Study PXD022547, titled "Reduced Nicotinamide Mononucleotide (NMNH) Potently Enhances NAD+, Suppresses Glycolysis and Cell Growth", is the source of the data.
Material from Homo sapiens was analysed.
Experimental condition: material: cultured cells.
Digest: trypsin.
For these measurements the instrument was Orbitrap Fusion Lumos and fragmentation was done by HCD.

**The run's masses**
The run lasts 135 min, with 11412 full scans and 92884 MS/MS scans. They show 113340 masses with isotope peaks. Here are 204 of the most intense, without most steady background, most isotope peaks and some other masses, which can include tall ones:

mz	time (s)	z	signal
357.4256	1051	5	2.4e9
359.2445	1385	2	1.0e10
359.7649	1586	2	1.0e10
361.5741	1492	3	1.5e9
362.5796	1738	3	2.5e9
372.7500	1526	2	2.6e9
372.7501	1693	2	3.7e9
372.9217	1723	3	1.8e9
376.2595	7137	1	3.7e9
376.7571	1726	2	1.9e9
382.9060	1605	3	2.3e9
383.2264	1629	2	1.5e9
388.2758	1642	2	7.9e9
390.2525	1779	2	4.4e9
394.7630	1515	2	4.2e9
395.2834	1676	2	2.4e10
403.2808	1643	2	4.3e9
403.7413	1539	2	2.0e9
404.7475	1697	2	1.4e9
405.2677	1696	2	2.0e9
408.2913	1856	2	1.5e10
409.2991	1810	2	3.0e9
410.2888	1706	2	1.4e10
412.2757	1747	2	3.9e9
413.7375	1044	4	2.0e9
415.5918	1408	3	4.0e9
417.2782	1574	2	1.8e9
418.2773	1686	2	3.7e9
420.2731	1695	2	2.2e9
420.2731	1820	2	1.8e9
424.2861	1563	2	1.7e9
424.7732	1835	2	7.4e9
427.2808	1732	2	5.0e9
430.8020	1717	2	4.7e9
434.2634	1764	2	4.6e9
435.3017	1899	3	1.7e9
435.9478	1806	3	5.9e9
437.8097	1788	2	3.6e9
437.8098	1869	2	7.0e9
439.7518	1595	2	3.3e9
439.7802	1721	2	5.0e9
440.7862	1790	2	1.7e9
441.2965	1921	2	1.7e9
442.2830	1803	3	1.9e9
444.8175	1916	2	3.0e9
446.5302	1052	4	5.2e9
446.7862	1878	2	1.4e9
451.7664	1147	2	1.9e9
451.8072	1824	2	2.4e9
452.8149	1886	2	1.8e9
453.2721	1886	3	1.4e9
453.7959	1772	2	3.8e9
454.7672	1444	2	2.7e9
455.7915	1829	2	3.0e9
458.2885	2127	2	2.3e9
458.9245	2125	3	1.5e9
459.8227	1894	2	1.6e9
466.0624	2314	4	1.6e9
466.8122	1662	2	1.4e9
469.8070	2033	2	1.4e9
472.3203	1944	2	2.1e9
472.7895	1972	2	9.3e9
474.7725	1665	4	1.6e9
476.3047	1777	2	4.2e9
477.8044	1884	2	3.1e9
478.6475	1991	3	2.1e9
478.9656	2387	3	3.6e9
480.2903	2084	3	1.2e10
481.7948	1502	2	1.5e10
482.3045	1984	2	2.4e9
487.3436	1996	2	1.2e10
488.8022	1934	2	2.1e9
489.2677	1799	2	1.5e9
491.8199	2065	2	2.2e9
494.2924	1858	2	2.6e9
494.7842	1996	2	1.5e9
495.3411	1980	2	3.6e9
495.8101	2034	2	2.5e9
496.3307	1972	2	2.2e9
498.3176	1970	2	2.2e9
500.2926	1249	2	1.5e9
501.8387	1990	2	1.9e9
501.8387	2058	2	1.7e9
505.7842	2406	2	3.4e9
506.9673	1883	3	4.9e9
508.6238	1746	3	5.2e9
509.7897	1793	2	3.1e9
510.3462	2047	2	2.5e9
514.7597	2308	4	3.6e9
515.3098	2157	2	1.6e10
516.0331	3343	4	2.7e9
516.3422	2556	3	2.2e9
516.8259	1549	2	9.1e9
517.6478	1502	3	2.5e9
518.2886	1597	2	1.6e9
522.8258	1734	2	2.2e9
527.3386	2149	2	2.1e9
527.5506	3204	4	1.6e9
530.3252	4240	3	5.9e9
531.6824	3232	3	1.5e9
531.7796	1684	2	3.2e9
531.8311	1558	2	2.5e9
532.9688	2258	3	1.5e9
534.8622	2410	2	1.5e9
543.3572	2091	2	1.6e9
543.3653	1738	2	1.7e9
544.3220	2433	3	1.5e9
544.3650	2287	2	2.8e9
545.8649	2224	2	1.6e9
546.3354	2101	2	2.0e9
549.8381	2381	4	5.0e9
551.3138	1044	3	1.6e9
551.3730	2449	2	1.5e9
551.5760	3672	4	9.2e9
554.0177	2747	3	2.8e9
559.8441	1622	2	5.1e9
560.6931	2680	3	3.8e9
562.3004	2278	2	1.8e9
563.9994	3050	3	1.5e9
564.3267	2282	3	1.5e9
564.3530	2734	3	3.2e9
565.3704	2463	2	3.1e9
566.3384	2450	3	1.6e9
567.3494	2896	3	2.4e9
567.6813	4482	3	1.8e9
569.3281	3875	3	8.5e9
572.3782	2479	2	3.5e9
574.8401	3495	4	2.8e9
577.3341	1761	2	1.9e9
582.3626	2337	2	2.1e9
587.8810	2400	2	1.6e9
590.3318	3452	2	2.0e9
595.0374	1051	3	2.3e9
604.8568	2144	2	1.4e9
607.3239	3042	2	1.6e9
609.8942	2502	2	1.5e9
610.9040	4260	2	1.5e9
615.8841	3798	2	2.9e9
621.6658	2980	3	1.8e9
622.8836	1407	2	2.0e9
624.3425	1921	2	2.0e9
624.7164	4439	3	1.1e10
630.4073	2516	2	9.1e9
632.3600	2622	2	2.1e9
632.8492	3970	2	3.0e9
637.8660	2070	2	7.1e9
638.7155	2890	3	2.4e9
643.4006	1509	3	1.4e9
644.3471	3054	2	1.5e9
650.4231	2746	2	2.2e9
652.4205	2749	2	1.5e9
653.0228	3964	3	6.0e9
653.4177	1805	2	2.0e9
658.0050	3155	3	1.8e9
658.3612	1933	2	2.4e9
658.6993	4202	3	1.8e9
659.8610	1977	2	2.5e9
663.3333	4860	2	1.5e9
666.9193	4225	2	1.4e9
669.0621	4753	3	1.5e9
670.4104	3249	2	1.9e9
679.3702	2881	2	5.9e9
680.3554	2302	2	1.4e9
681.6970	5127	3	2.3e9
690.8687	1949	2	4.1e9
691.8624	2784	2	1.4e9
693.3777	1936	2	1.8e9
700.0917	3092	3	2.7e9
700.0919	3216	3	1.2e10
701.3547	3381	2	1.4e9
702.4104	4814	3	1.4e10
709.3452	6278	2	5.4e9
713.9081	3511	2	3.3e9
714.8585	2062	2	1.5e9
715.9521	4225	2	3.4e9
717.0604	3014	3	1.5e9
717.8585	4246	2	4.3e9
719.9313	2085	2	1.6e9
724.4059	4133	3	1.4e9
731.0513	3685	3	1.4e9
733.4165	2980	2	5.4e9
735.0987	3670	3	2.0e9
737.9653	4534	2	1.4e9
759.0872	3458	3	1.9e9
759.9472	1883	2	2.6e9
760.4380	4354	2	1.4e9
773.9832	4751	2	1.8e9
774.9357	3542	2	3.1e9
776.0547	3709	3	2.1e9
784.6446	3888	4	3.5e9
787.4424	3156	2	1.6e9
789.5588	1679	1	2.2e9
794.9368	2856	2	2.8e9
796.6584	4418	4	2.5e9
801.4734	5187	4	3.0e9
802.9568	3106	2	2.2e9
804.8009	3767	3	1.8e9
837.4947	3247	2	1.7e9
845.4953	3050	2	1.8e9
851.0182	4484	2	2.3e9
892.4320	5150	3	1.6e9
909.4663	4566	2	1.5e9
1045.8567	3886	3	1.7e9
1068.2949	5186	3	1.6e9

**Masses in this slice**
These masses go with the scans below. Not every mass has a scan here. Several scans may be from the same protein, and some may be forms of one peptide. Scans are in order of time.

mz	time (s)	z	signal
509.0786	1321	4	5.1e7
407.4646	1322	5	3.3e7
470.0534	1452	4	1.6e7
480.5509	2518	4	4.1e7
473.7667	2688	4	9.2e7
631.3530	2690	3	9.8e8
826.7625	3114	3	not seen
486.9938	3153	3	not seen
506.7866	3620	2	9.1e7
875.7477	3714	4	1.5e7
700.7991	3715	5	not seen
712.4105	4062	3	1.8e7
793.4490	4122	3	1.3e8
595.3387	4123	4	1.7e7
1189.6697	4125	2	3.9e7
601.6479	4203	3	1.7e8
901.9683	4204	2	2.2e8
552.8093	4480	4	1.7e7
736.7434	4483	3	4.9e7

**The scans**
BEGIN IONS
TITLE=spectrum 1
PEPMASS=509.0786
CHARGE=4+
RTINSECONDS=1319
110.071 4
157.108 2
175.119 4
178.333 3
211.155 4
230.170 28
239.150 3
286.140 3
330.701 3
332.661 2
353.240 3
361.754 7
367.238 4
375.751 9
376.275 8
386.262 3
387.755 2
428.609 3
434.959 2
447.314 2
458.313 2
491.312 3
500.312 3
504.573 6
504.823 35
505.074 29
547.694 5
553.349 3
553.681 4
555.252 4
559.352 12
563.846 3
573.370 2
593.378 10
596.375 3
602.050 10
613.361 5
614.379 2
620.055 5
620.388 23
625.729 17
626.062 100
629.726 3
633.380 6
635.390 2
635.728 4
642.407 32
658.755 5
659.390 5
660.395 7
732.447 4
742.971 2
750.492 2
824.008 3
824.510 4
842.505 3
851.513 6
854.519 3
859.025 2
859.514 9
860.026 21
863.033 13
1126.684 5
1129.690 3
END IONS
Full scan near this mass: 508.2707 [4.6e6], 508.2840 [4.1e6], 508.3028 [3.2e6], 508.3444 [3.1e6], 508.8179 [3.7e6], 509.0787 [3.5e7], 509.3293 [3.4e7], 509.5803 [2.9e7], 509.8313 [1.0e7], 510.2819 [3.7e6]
Call: RVHK(+229.16)PPK(+229.16)VQEK(+229.16) (confident)
Protein: Alpha-actinin-4 (ACTN4, O43707)
Assignments: 110.07 is imm(H); 230.17 is tag ion; 239.15 is b2-NH3; 367.24 is b4-NH3++; 375.75 is b4++; 376.28 is y1; 428.61 is y7+++; 504.57 is precursor-H2O++++; 504.82 is precursor-NH3++++; 505.07 is precursor-NH3++++ isotope; 547.69 is y8+++; 553.35 is b10+++; 553.68 is b10+++ isotope; 593.38 is y9+++; 633.38 is y3; 642.41 is y7++; 732.45 is y4; 750.49 is b4

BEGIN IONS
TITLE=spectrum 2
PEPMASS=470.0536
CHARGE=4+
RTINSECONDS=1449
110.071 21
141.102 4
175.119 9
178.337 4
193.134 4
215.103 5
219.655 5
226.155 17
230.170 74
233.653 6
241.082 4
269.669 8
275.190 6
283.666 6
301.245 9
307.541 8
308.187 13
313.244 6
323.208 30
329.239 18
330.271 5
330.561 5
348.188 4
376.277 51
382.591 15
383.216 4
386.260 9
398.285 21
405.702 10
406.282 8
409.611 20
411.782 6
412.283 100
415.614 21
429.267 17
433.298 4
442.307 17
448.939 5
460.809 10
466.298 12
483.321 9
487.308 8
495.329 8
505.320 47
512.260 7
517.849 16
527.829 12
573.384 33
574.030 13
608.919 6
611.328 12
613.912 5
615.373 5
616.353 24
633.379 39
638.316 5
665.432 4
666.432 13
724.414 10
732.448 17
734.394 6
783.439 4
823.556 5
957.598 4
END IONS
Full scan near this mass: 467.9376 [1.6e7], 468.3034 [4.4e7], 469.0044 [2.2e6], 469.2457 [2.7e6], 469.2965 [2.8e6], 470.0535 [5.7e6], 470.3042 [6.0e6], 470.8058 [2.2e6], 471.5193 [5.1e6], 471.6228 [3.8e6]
Against scan 1, the neutral mass is about 156.10 Da lighter. Shared peaks include that scan's y1, y3 and y4.
Call: VHK(+229.16)PPK(+229.16)VQEK(+229.16) (leaning)
Protein: Alpha-actinin-4 (ACTN4, O43707), if the peptide is right
Assignments: 110.07 is imm(H); 230.17 is tag ion; 308.19 is y3-H2O++; 376.28 is y1; 382.59 is b6+++; 415.61 is b7+++; 487.31 is y2-H2O; 505.32 is y2; 573.38 is b6++; 613.91 is b7-H2O++; 615.37 is y3-H2O; 616.35 is y3-NH3; 633.38 is y3; 732.45 is y4

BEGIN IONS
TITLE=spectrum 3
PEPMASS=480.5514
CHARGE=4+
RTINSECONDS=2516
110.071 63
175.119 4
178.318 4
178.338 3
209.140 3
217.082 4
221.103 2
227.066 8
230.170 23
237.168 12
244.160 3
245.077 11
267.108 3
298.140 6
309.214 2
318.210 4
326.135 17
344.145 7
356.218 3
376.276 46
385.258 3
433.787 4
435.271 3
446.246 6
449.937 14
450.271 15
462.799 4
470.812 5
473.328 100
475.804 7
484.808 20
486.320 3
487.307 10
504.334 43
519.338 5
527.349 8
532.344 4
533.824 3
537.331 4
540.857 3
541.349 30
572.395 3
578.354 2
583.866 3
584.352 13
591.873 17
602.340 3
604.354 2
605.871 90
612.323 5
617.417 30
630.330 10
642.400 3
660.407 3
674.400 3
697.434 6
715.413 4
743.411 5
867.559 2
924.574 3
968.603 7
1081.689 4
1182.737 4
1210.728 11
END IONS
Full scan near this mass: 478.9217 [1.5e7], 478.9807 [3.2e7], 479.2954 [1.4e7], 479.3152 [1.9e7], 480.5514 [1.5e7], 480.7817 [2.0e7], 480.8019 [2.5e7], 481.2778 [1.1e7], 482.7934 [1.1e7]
Call: (+229.16)-IRPTAVTLEHVPK(+229.16) (confident)
Protein: SUN domain-containing protein 2 (SUN2, Q9UH99)
Assignments: 110.07 is imm(H); 230.17 is tag ion; 237.17 is y2++; 267.11 is int. EH; 376.28 is y1; 449.94 is b10+++; 450.27 is b10+++ isotope; 473.33 is y2; 475.80 is b7-H2O++; 484.81 is b7++; 532.34 is b8-H2O++; 541.35 is b8++; 572.40 is y3; 605.87 is b9++; 674.40 is b10++; 715.41 is b11-NH3++; 867.56 is b6; 968.60 is b7; 1081.69 is b8; 1182.74 is a9; 1210.73 is b9

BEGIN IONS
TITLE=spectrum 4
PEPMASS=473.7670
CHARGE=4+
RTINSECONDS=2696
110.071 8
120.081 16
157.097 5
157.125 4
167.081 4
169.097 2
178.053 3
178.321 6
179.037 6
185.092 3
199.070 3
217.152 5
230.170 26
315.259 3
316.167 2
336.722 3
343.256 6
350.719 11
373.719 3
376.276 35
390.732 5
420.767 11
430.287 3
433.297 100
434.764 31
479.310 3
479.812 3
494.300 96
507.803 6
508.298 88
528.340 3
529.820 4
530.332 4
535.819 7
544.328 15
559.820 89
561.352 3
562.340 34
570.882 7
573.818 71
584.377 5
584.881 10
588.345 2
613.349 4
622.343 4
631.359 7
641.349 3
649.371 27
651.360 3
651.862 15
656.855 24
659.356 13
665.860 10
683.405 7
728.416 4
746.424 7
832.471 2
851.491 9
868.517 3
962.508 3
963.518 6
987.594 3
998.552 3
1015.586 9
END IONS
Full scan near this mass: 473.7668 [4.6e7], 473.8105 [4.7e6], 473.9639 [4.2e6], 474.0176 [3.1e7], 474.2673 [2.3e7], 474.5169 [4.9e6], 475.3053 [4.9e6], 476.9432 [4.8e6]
Call: (+229.16)-LSNRPAFMPSEGK(+229.16) (fairly confident)
Protein: Alpha-actinin-4 (ACTN4, O43707) (or a close relative)
Assignments: 120.08 is imm(F); 157.10 is int. PS-CO; 167.08 is int. PS-H2O; 169.10 is int. PA; 185.09 is int. PS; 217.15 is y2++; 230.17 is tag ion; 315.26 is a1; 316.17 is int. PAF; 343.26 is b1; 350.72 is b4++; 373.72 is y5++; 376.28 is y1; 390.73 is b5-NH3++; 430.29 is b2; 433.30 is y2; 434.76 is b6++; 508.30 is b7++; 544.33 is b3; 562.34 is y3; 573.82 is b8++; 622.34 is b9++; 631.36 is y4-H2O; 649.37 is y4; 656.86 is b10-H2O++; 665.86 is b10++; 683.41 is b4-NH3; 728.42 is y5-H2O; 746.42 is y5; 851.49 is b6-NH3; 868.52 is b6; 987.59 is a7; 1015.59 is b7

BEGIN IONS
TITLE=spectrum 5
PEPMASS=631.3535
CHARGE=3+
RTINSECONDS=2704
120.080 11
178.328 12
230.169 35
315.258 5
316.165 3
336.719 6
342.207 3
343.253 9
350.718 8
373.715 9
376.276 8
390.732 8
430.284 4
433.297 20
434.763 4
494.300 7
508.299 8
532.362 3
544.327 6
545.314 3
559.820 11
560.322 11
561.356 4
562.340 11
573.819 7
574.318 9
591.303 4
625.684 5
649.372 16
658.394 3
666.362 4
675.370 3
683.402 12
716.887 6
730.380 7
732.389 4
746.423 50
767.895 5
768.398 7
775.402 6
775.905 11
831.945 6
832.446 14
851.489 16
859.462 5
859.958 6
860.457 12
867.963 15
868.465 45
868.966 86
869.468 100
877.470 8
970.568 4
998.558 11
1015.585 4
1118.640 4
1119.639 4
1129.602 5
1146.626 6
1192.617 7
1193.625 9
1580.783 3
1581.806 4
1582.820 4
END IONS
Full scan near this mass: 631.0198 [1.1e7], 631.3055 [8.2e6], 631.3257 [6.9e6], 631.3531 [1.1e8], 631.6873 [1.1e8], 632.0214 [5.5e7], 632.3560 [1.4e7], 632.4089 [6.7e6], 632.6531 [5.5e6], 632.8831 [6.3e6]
The same neutral mass as scan 4, at another charge and at about the same time. The peaks in common include that scan's b7++, b8++, y1, y2, y3, y4, y5 and y5++.
Call: (+229.16)-LSNRPAFMPSEGK(+229.16) (fairly confident)
Protein: Alpha-actinin-4 (ACTN4, O43707) (or a close relative)
Assignments: 120.08 is imm(F); 230.17 is tag ion; 315.26 is a1; 316.17 is int. PAF; 342.21 is b4-NH3++; 343.25 is b1; 350.72 is b4++; 373.72 is y5++; 376.28 is y1; 390.73 is b5-NH3++; 430.28 is b2; 433.30 is y2; 434.76 is b6++; 508.30 is b7++; 544.33 is b3; 545.31 is y3-NH3; 562.34 is y3; 573.82 is b8++; 574.32 is b8++ isotope; 649.37 is y4; 683.40 is b4-NH3; 730.38 is b11++; 746.42 is y5; 775.40 is y12++; 775.91 is y12++ isotope; 851.49 is b6-NH3; 877.47 is y6; 998.56 is b7-NH3; 1015.59 is b7; 1129.60 is b8-NH3; 1146.63 is b8; 1192.62 is y9; 1193.63 is y9 isotope

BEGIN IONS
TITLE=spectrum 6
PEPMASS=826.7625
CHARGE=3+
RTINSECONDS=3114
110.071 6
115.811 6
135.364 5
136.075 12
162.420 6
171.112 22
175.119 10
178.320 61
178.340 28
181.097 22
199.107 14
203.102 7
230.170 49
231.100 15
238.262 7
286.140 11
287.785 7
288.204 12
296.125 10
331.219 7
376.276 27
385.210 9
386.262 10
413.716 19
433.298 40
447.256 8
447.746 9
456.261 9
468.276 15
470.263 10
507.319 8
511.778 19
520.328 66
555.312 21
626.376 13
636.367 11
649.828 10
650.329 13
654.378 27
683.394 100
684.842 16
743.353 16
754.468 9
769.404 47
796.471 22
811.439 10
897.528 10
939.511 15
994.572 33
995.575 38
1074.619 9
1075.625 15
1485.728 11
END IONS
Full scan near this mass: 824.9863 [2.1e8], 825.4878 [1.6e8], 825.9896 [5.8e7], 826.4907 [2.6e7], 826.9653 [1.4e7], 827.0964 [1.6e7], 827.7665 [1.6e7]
Call: (+229.16)-THSVN(+0.98)GITEEADPTIYSGK(+229.16) (confident)
Protein: Cold shock domain-containing protein E1 (CSDE1, O75534)
Assignments: 110.07 is imm(H); 136.08 is imm(Y); 171.11 is int. GI; 181.10 is int. PT-H2O; 199.11 is int. PT; 203.10 is int. TE-CO; 230.17 is tag ion; 231.10 is int. TE; 286.14 is int. N(+0.98)GI; 331.22 is b1; 376.28 is y1; 385.21 is b5++; 413.72 is b6++; 433.30 is y2; 468.28 is b2; 470.26 is b7++; 511.78 is b8-H2O++; 520.33 is y3; 555.31 is b3; 636.37 is b4-H2O; 649.83 is b10++; 650.33 is b10++ isotope; 654.38 is b4; 683.39 is y4; 769.40 is b5; 796.47 is y5; 897.53 is y6; 939.51 is b7; 994.57 is y7; 995.58 is y7 isotope

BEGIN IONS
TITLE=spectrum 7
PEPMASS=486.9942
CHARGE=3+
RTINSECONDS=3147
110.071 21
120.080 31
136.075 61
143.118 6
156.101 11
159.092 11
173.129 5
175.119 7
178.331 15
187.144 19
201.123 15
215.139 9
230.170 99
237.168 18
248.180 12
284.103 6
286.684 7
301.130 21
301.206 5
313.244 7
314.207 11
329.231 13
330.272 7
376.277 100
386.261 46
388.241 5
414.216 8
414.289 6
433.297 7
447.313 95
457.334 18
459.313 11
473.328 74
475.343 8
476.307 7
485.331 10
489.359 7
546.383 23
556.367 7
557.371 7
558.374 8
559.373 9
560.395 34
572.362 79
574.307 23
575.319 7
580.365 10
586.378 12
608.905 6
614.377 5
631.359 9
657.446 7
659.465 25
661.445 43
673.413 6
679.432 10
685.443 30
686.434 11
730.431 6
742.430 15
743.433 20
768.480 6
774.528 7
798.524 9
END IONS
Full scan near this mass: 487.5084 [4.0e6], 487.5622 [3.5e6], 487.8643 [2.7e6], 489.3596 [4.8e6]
Call: VK(+229.16)DLLTLAK(+229.16) (confident)
Protein: Cytospin-A (SPECC1L, Q69YQ0)
Assignments: 230.17 is tag ion; 286.68 is b3++; 376.28 is y1; 447.31 is y2; 457.33 is b2; 560.40 is y3; 572.36 is b3; 586.38 is int. K(+229.16)DL; 657.45 is a4; 661.45 is y4; 685.44 is b4; 774.53 is y5; 798.52 is b5

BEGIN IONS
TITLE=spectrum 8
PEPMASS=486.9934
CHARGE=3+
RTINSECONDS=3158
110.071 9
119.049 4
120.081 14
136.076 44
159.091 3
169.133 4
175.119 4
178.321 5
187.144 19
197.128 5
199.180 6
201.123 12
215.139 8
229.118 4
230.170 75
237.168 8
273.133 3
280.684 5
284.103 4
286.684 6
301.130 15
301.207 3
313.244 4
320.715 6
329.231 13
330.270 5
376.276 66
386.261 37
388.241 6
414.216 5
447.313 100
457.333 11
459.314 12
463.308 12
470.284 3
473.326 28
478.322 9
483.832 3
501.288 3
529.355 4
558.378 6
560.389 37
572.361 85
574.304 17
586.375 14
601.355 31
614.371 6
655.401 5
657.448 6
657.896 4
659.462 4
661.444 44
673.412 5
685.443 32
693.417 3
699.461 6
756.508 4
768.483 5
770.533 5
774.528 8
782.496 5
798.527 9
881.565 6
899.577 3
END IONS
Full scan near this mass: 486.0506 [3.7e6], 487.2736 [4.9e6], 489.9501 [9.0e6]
Same precursor as scan 7 and at about the same time. The peaks in common include scan 7's b3, b3++, b4, b5, y1, y2, y4 and y5.
Call: VK(+229.16)DLLTLAK(+229.16) (confident)
Protein: Cytospin-A (SPECC1L, Q69YQ0)
Assignments: 187.14 is int. LT-CO; 197.13 is int. LT-H2O; 201.12 is int. DL-CO; 215.14 is int. LT; 229.12 is int. DL; 230.17 is tag ion; 286.68 is b3++; 376.28 is y1; 447.31 is y2; 457.33 is b2; 572.36 is b3; 586.38 is int. K(+229.16)DL; 657.45 is a4; 661.44 is y4; 685.44 is b4; 699.46 is int. K(+229.16)DLL; 770.53 is a5; 774.53 is y5; 798.53 is b5; 881.57 is b6-H2O; 899.58 is b6

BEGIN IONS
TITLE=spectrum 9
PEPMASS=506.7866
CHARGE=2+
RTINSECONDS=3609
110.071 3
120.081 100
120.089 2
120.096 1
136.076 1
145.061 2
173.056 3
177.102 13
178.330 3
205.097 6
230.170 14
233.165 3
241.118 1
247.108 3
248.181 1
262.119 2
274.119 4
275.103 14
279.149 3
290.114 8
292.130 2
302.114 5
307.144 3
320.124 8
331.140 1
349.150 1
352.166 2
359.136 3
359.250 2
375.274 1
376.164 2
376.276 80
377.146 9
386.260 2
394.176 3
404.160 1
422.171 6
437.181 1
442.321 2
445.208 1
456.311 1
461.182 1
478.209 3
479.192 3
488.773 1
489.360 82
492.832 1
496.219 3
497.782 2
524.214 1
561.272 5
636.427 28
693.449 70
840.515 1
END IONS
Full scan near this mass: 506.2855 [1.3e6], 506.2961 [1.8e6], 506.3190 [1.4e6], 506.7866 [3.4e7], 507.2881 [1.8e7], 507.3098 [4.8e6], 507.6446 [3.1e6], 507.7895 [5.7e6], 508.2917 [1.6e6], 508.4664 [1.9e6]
Call: DGFGFIK(+229.16) (fairly confident)
Protein: Cold shock domain-containing protein E1 (CSDE1, O75534)
Assignments: 120.08 is imm(F); 145.06 is a2; 173.06 is b2; 177.10 is int. GF-CO; 205.10 is int. GF; 230.17 is tag ion; 262.12 is int. GFG; 292.13 is a3; 302.11 is b3-H2O; 320.12 is b3; 349.15 is a4; 352.17 is int. FGF; 359.14 is b4-H2O; 359.25 is y1-NH3; 376.28 is y1; 377.15 is b4; 489.36 is y2; 496.22 is a5; 497.78 is precursor-H2O++; 524.21 is b5; 636.43 is y3; 693.45 is y4; 840.52 is y5

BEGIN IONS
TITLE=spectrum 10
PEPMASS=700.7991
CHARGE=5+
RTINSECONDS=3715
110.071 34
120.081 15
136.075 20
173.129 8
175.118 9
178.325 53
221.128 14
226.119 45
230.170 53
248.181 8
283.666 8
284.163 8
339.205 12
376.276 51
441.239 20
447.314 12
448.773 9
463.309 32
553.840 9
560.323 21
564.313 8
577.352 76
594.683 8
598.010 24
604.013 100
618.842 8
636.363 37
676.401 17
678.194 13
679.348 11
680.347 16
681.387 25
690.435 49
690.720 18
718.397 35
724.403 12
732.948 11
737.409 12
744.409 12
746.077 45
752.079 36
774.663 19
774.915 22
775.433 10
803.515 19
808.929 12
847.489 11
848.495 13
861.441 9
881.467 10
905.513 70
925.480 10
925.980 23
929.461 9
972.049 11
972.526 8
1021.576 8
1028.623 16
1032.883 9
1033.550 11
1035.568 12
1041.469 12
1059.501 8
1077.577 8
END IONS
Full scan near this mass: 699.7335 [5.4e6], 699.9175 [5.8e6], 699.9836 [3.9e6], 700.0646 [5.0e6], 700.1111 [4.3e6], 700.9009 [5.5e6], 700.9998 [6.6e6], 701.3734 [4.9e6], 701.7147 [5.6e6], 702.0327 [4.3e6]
Call: (+229.16)-IAESNHIK(+229.16)LSGSNPYTTVTPQIINSK(+229.16) (confident)
Protein: Alpha-actinin-4 (ACTN4, O43707)
Assignments: 110.07 is imm(H); 136.08 is imm(Y); 226.12 is int. PQ; 230.17 is tag ion; 339.21 is int. PQI; 376.28 is y1; 441.24 is b6++; 463.31 is y2; 560.32 is y3-NH3; 577.35 is y3; 604.01 is b13+++; 636.36 is b14+++; 676.40 is b8++; 690.44 is y4; 690.72 is b15+++; 724.40 is b16+++; 732.95 is b9++; 744.41 is b5; 803.52 is y5; 848.50 is b12++; 881.47 is b6; 905.51 is b13++; 1028.62 is y7; 1035.57 is b15++; 1077.58 is b16-NH3++

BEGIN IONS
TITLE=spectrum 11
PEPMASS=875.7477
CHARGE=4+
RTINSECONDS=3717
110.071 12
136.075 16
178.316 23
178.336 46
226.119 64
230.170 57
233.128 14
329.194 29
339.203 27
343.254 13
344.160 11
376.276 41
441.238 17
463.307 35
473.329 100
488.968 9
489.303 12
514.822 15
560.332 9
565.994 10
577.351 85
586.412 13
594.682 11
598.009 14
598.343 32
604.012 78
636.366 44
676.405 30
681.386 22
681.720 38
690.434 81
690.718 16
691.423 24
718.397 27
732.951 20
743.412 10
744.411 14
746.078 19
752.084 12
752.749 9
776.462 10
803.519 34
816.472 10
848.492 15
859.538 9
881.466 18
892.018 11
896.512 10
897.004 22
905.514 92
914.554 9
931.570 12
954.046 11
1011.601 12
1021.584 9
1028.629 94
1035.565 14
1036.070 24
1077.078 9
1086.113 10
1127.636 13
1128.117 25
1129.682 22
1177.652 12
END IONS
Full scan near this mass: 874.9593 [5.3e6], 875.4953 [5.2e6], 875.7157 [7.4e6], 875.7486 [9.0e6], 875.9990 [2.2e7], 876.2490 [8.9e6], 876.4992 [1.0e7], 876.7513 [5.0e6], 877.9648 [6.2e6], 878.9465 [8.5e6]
Same neutral mass as scan 10, at another charge and at about the same time. Recurring here: that scan's b15++, b15+++, y1, y2, y3, y4, y5 and y7.
Call: (+229.16)-IAESNHIK(+229.16)LSGSNPYTTVTPQIINSK(+229.16) (confident)
Protein: Alpha-actinin-4 (ACTN4, O43707)
Assignments: 110.07 is imm(H); 136.08 is imm(Y); 226.12 is int. PQ; 230.17 is tag ion; 339.20 is int. PQI; 343.25 is b1; 376.28 is y1; 441.24 is b6++; 463.31 is y2; 488.97 is b9+++; 489.30 is b9+++ isotope; 514.82 is y7++; 565.99 is b12+++; 577.35 is y3; 604.01 is b13+++; 636.37 is b14+++; 676.41 is b8++; 690.43 is y4; 690.72 is b15+++; 732.95 is b9++; 744.41 is b5; 776.46 is b10++; 803.52 is y5; 848.49 is b12++; 881.47 is b6; 896.51 is b13-H2O++; 897.00 is b13-NH3++; 905.51 is b13++; 914.55 is y6-NH3; 931.57 is y6; 954.05 is b14++; 1011.60 is y7-NH3; 1028.63 is y7; 1035.57 is b15++; 1036.07 is b15++ isotope; 1129.68 is y8

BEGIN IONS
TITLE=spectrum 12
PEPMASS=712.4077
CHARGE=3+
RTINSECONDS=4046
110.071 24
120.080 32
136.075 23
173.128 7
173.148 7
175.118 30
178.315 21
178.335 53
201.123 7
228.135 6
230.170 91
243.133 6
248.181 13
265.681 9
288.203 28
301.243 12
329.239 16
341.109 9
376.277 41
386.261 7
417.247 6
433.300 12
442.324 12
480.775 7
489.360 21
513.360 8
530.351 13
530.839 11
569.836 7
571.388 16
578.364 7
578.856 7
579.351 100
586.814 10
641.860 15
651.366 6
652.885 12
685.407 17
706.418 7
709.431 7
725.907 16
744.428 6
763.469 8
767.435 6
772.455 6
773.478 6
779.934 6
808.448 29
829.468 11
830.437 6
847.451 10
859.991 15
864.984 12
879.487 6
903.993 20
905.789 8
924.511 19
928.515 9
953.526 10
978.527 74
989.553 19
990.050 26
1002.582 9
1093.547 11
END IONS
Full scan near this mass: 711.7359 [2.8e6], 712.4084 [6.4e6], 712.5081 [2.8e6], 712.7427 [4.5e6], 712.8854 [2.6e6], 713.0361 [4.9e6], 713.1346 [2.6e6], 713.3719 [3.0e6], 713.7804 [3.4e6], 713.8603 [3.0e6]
Call: (+229.16)-VLAGDK(+229.16)N(+0.98)FITAEELR (confident)
Protein: Alpha-actinin-4 (ACTN4, O43707)
Assignments: 120.08 is imm(F); 175.12 is y1; 230.17 is tag ion; 243.13 is int. EL; 288.20 is y2; 301.24 is a1; 329.24 is b1; 417.25 is y3; 442.32 is b2; 513.36 is b3; 579.35 is b7++; 652.89 is b8++; 685.41 is b5; 709.43 is b9++; 725.91 is y10++; 847.45 is y13++; 859.99 is b12++; 903.99 is y14++; 924.51 is b13++; 978.53 is y8; 1093.55 is y9

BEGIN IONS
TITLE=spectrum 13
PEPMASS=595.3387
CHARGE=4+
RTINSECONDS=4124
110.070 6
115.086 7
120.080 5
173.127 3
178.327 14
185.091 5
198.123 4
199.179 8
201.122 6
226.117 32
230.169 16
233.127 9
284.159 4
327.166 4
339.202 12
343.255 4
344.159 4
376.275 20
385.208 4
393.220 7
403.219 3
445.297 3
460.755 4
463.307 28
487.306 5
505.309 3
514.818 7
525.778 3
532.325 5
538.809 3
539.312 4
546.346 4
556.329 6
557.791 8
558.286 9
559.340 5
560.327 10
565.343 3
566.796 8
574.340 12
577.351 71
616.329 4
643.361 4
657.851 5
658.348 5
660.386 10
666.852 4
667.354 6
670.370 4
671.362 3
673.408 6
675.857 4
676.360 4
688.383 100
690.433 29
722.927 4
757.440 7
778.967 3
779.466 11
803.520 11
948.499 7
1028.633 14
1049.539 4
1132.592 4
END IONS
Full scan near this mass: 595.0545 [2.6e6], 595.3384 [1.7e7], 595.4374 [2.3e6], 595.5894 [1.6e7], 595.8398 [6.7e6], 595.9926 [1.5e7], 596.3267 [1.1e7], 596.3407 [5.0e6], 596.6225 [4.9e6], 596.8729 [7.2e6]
Relative to scan 10, this peptide measures about 1121.63 Da lighter. Shared peaks include that scan's y1, y2, y3, y4, y5 and y7.
Call: (+229.16)-LSGSNPYTTVTPQIINSK(+229.16) (confident)
Protein: Alpha-actinin-4 (ACTN4, O43707)
Assignments: 173.13 is int. TV-CO; 198.12 is int. PQ-CO; 201.12 is int. TV; 226.12 is int. PQ; 230.17 is tag ion; 327.17 is int. TPQ; 339.20 is int. PQI; 343.26 is b1; 376.28 is y1; 403.22 is int. TTVT; 445.30 is y2-H2O; 463.31 is y2; 487.31 is b3; 514.82 is y7++; 546.35 is a4; 556.33 is b4-H2O; 559.34 is y3-H2O; 560.33 is y3-NH3; 565.34 is y8++; 574.34 is b4; 577.35 is y3; 660.39 is a5; 670.37 is b5-H2O; 671.36 is b5-NH3; 673.41 is y4-NH3; 688.38 is b5; 690.43 is y4; 803.52 is y5; 948.50 is b7; 1028.63 is y7; 1049.54 is b8; 1132.59 is b9-H2O

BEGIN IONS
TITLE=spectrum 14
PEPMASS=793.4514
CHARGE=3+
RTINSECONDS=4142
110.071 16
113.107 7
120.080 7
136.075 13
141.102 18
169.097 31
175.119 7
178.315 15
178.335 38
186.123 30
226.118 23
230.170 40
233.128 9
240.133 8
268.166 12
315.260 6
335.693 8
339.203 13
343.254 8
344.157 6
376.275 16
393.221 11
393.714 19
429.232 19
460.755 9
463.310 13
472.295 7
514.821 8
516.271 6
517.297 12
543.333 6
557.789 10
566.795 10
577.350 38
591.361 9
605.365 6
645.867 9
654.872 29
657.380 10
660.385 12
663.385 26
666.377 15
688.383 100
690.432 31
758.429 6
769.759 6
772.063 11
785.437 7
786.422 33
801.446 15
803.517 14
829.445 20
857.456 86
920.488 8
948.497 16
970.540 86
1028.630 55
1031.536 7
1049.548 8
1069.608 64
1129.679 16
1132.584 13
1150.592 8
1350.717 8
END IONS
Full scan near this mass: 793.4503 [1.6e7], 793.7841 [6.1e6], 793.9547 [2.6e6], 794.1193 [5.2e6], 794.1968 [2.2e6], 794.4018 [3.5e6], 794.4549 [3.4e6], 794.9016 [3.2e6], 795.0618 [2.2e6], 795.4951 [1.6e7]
Same neutral mass as scan 13, in a different charge state and at about the same time. Shared peaks include scan 13's b8, y1, y2, y3, y4, y5, y7 and y7++.
Call: (+229.16)-LSGSNPYTTVTPQIINSK(+229.16) (confident)
Protein: Alpha-actinin-4 (ACTN4, O43707)
Assignments: 136.08 is imm(Y); 230.17 is tag ion; 315.26 is a1; 339.20 is int. PQI; 343.25 is b1; 376.28 is y1; 463.31 is y2; 514.82 is y7++; 577.35 is y3; 660.39 is a5; 688.38 is b5; 690.43 is y4; 785.44 is b6; 803.52 is y5; 948.50 is b7; 1028.63 is y7; 1031.54 is b8-H2O; 1049.55 is b8; 1129.68 is y8; 1132.58 is b9-H2O; 1150.59 is b9; 1350.72 is b11

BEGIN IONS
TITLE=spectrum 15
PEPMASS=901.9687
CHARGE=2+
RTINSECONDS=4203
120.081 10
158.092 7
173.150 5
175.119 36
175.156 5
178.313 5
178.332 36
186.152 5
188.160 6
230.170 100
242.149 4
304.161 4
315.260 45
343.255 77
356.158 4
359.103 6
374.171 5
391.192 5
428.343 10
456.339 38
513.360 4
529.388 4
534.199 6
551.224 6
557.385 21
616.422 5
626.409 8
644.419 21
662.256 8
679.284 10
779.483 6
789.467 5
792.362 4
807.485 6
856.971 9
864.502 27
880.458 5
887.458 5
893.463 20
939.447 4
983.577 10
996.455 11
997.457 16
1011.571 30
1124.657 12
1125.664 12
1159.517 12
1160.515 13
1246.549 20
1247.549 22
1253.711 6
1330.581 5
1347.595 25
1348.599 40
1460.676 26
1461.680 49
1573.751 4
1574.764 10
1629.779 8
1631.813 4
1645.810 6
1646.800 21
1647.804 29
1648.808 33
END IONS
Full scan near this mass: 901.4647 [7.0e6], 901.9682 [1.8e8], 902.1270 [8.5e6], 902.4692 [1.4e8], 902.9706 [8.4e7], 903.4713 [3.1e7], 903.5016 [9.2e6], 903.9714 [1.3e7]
Call: (+229.16)-LLTSYGFIQC(+57.02)SER (confident)
Protein: Cold shock domain-containing protein E1 (CSDE1, O75534)
Assignments: 120.08 is imm(F); 158.09 is y1-NH3; 175.12 is y1; 230.17 is tag ion; 242.15 is int. IQ; 304.16 is y2; 315.26 is a1; 343.26 is b1; 374.17 is y3-NH3; 391.19 is y3; 428.34 is a2; 456.34 is b2; 529.39 is a3; 534.20 is y4-NH3; 551.22 is y4; 557.39 is b3; 616.42 is a4; 626.41 is b4-H2O; 644.42 is b4; 662.26 is y5-NH3; 679.28 is y5; 779.48 is a5; 789.47 is b5-H2O; 792.36 is y6; 807.49 is b5; 864.50 is b6; 893.46 is precursor-NH3++; 939.45 is y7; 983.58 is a7; 996.46 is y8; 1011.57 is b7; 1124.66 is b8; 1125.66 is b8 isotope; 1159.52 is y9; 1160.52 is y9 isotope; 1246.55 is y10; 1247.55 is y10 isotope; 1330.58 is y11-NH3; 1347.60 is y11; 1348.60 is y11 isotope; 1460.68 is y12

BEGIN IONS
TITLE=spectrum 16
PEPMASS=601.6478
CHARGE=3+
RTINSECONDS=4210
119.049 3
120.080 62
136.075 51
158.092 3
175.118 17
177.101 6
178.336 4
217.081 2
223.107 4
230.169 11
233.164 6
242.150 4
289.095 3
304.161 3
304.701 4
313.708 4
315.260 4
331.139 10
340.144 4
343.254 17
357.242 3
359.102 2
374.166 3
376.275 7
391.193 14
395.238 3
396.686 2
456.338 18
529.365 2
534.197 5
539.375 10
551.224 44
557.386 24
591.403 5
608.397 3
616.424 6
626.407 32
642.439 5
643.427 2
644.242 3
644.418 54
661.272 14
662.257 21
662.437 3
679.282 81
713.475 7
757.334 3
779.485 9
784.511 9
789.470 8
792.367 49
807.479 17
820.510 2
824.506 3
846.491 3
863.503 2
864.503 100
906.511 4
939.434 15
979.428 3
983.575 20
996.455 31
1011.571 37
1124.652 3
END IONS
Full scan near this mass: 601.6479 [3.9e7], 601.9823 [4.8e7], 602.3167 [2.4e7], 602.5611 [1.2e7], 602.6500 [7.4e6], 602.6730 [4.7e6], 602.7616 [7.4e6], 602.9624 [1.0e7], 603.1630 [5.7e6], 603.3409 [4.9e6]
Same neutral mass as scan 15, in a different charge state and at about the same time. Shared peaks include scan 15's y1, y2, y3, y4, y5, y6, y7 and y8.
Call: (+229.16)-LLTSYGFIQC(+57.02)SER (confident)
Protein: Cold shock domain-containing protein E1 (CSDE1, O75534)
Assignments: 120.08 is imm(F); 136.08 is imm(Y); 158.09 is y1-NH3; 175.12 is y1; 217.08 is int. SE; 230.17 is tag ion; 242.15 is int. IQ; 289.10 is int. QC(+57.02); 304.16 is y2; 315.26 is a1; 331.14 is y5-H2O++; 340.14 is y5++; 343.25 is b1; 374.17 is y3-NH3; 391.19 is y3; 396.69 is y6++; 456.34 is b2; 534.20 is y4-NH3; 539.38 is b3-H2O; 551.22 is y4; 557.39 is b3; 616.42 is a4; 626.41 is b4-H2O; 644.42 is b4; 661.27 is y5-H2O; 662.26 is y5-NH3; 679.28 is y5; 779.49 is a5; 789.47 is b5-H2O; 792.37 is y6; 807.48 is b5; 846.49 is b6-H2O; 864.50 is b6; 939.43 is y7; 979.43 is y8-NH3; 983.58 is a7; 996.46 is y8; 1011.57 is b7; 1124.65 is b8

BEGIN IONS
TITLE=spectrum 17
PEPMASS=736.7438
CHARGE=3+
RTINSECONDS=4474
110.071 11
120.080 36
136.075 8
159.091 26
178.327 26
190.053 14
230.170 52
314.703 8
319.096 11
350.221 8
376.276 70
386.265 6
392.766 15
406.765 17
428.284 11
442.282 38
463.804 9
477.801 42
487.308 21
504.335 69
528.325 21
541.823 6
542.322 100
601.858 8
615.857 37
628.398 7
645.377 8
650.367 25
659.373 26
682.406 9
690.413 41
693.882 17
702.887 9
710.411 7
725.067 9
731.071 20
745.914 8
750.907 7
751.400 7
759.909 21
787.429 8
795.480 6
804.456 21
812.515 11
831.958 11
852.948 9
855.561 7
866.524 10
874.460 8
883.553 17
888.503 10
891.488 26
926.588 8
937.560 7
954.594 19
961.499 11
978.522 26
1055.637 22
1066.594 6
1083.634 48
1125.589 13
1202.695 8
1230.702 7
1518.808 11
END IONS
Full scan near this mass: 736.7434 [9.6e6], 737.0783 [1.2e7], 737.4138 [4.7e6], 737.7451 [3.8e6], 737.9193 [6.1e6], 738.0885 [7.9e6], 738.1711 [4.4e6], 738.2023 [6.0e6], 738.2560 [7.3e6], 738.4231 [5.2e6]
Call: (+229.16)-RLEALAAEFSSNWQK(+229.16) (confident)
Protein: SUN domain-containing protein 2 (SUN2, Q9UH99)
Assignments: 120.08 is imm(F); 159.09 is imm(W); 230.17 is tag ion; 314.70 is b3++; 350.22 is b4++; 376.28 is y1; 406.77 is b5++; 442.28 is b6++; 477.80 is b7++; 487.31 is y2-NH3; 504.34 is y2; 542.32 is b8++; 615.86 is b9++; 628.40 is b3; 650.37 is b10-H2O++; 659.37 is b10++; 682.41 is b4-NH3; 690.41 is y3; 693.88 is b11-H2O++; 702.89 is b11++; 731.07 is precursor-NH3+++; 750.91 is b12-H2O++; 751.40 is b12-NH3++; 759.91 is b12++; 787.43 is y4-NH3; 804.46 is y4; 812.52 is b5; 852.95 is b13++; 855.56 is a6; 866.52 is b6-NH3; 874.46 is y5-NH3; 883.55 is b6; 891.49 is y5; 937.56 is b7-NH3; 954.59 is b7; 961.50 is y6-NH3; 978.52 is y6; 1055.64 is a8; 1083.63 is b8; 1125.59 is y7; 1230.70 is b9; 1518.81 is b12

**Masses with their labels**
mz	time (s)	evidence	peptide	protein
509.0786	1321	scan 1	RVHK(+229.16)PPK(+229.16)VQEK(+229.16)	ACTN4
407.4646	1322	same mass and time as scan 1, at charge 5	RVHK(+229.16)PPK(+229.16)VQEK(+229.16)	ACTN4
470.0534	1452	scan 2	VHK(+229.16)PPK(+229.16)VQEK(+229.16) (uncertain)	ACTN4, if the peptide is right
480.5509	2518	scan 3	(+229.16)-IRPTAVTLEHVPK(+229.16)	SUN2
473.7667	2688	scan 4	(+229.16)-LSNRPAFMPSEGK(+229.16)	ACTN4 (or a close relative)
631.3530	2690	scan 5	(+229.16)-LSNRPAFMPSEGK(+229.16)	ACTN4 (or a close relative)
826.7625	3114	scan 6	(+229.16)-THSVN(+0.98)GITEEADPTIYSGK(+229.16)	CSDE1
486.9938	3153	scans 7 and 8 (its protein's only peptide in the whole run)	VK(+229.16)DLLTLAK(+229.16)	SPECC1L (rests on one peptide)
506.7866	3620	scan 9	DGFGFIK(+229.16)	CSDE1
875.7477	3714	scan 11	(+229.16)-IAESNHIK(+229.16)LSGSNPYTTVTPQIINSK(+229.16)	ACTN4
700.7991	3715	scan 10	(+229.16)-IAESNHIK(+229.16)LSGSNPYTTVTPQIINSK(+229.16)	ACTN4
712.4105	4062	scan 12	(+229.16)-VLAGDK(+229.16)N(+0.98)FITAEELR	ACTN4
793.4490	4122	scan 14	(+229.16)-LSGSNPYTTVTPQIINSK(+229.16)	ACTN4
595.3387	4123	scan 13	(+229.16)-LSGSNPYTTVTPQIINSK(+229.16)	ACTN4
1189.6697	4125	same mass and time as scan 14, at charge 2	(+229.16)-LSGSNPYTTVTPQIINSK(+229.16)	ACTN4
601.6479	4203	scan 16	(+229.16)-LLTSYGFIQC(+57.02)SER	CSDE1
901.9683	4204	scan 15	(+229.16)-LLTSYGFIQC(+57.02)SER	CSDE1
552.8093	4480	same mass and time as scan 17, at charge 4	(+229.16)-RLEALAAEFSSNWQK(+229.16)	SUN2
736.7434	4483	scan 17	(+229.16)-RLEALAAEFSSNWQK(+229.16)	SUN2

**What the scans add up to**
- Scans 1, 4, 5, 10, 11, 12, 13 and 14: 5 peptides of Alpha-actinin-4 (ACTN4, O43707). These scans cover residues 340-350, 366-378, 597-622 and 854-868 of its 911 residues. 1 of the peptides could also come from a close relative. Scan 2 may belong here too.
- Scans 3 and 17: 2 peptides of SUN domain-containing protein 2 (SUN2, Q9UH99). These scans cover residues 286-300 and 619-631 of its 717 residues.
- Scans 6, 9, 15 and 16: 3 peptides of Cold shock domain-containing protein E1 (CSDE1, O75534). These scans cover residues 33-45, 358-364 and 582-600 of its 798 residues.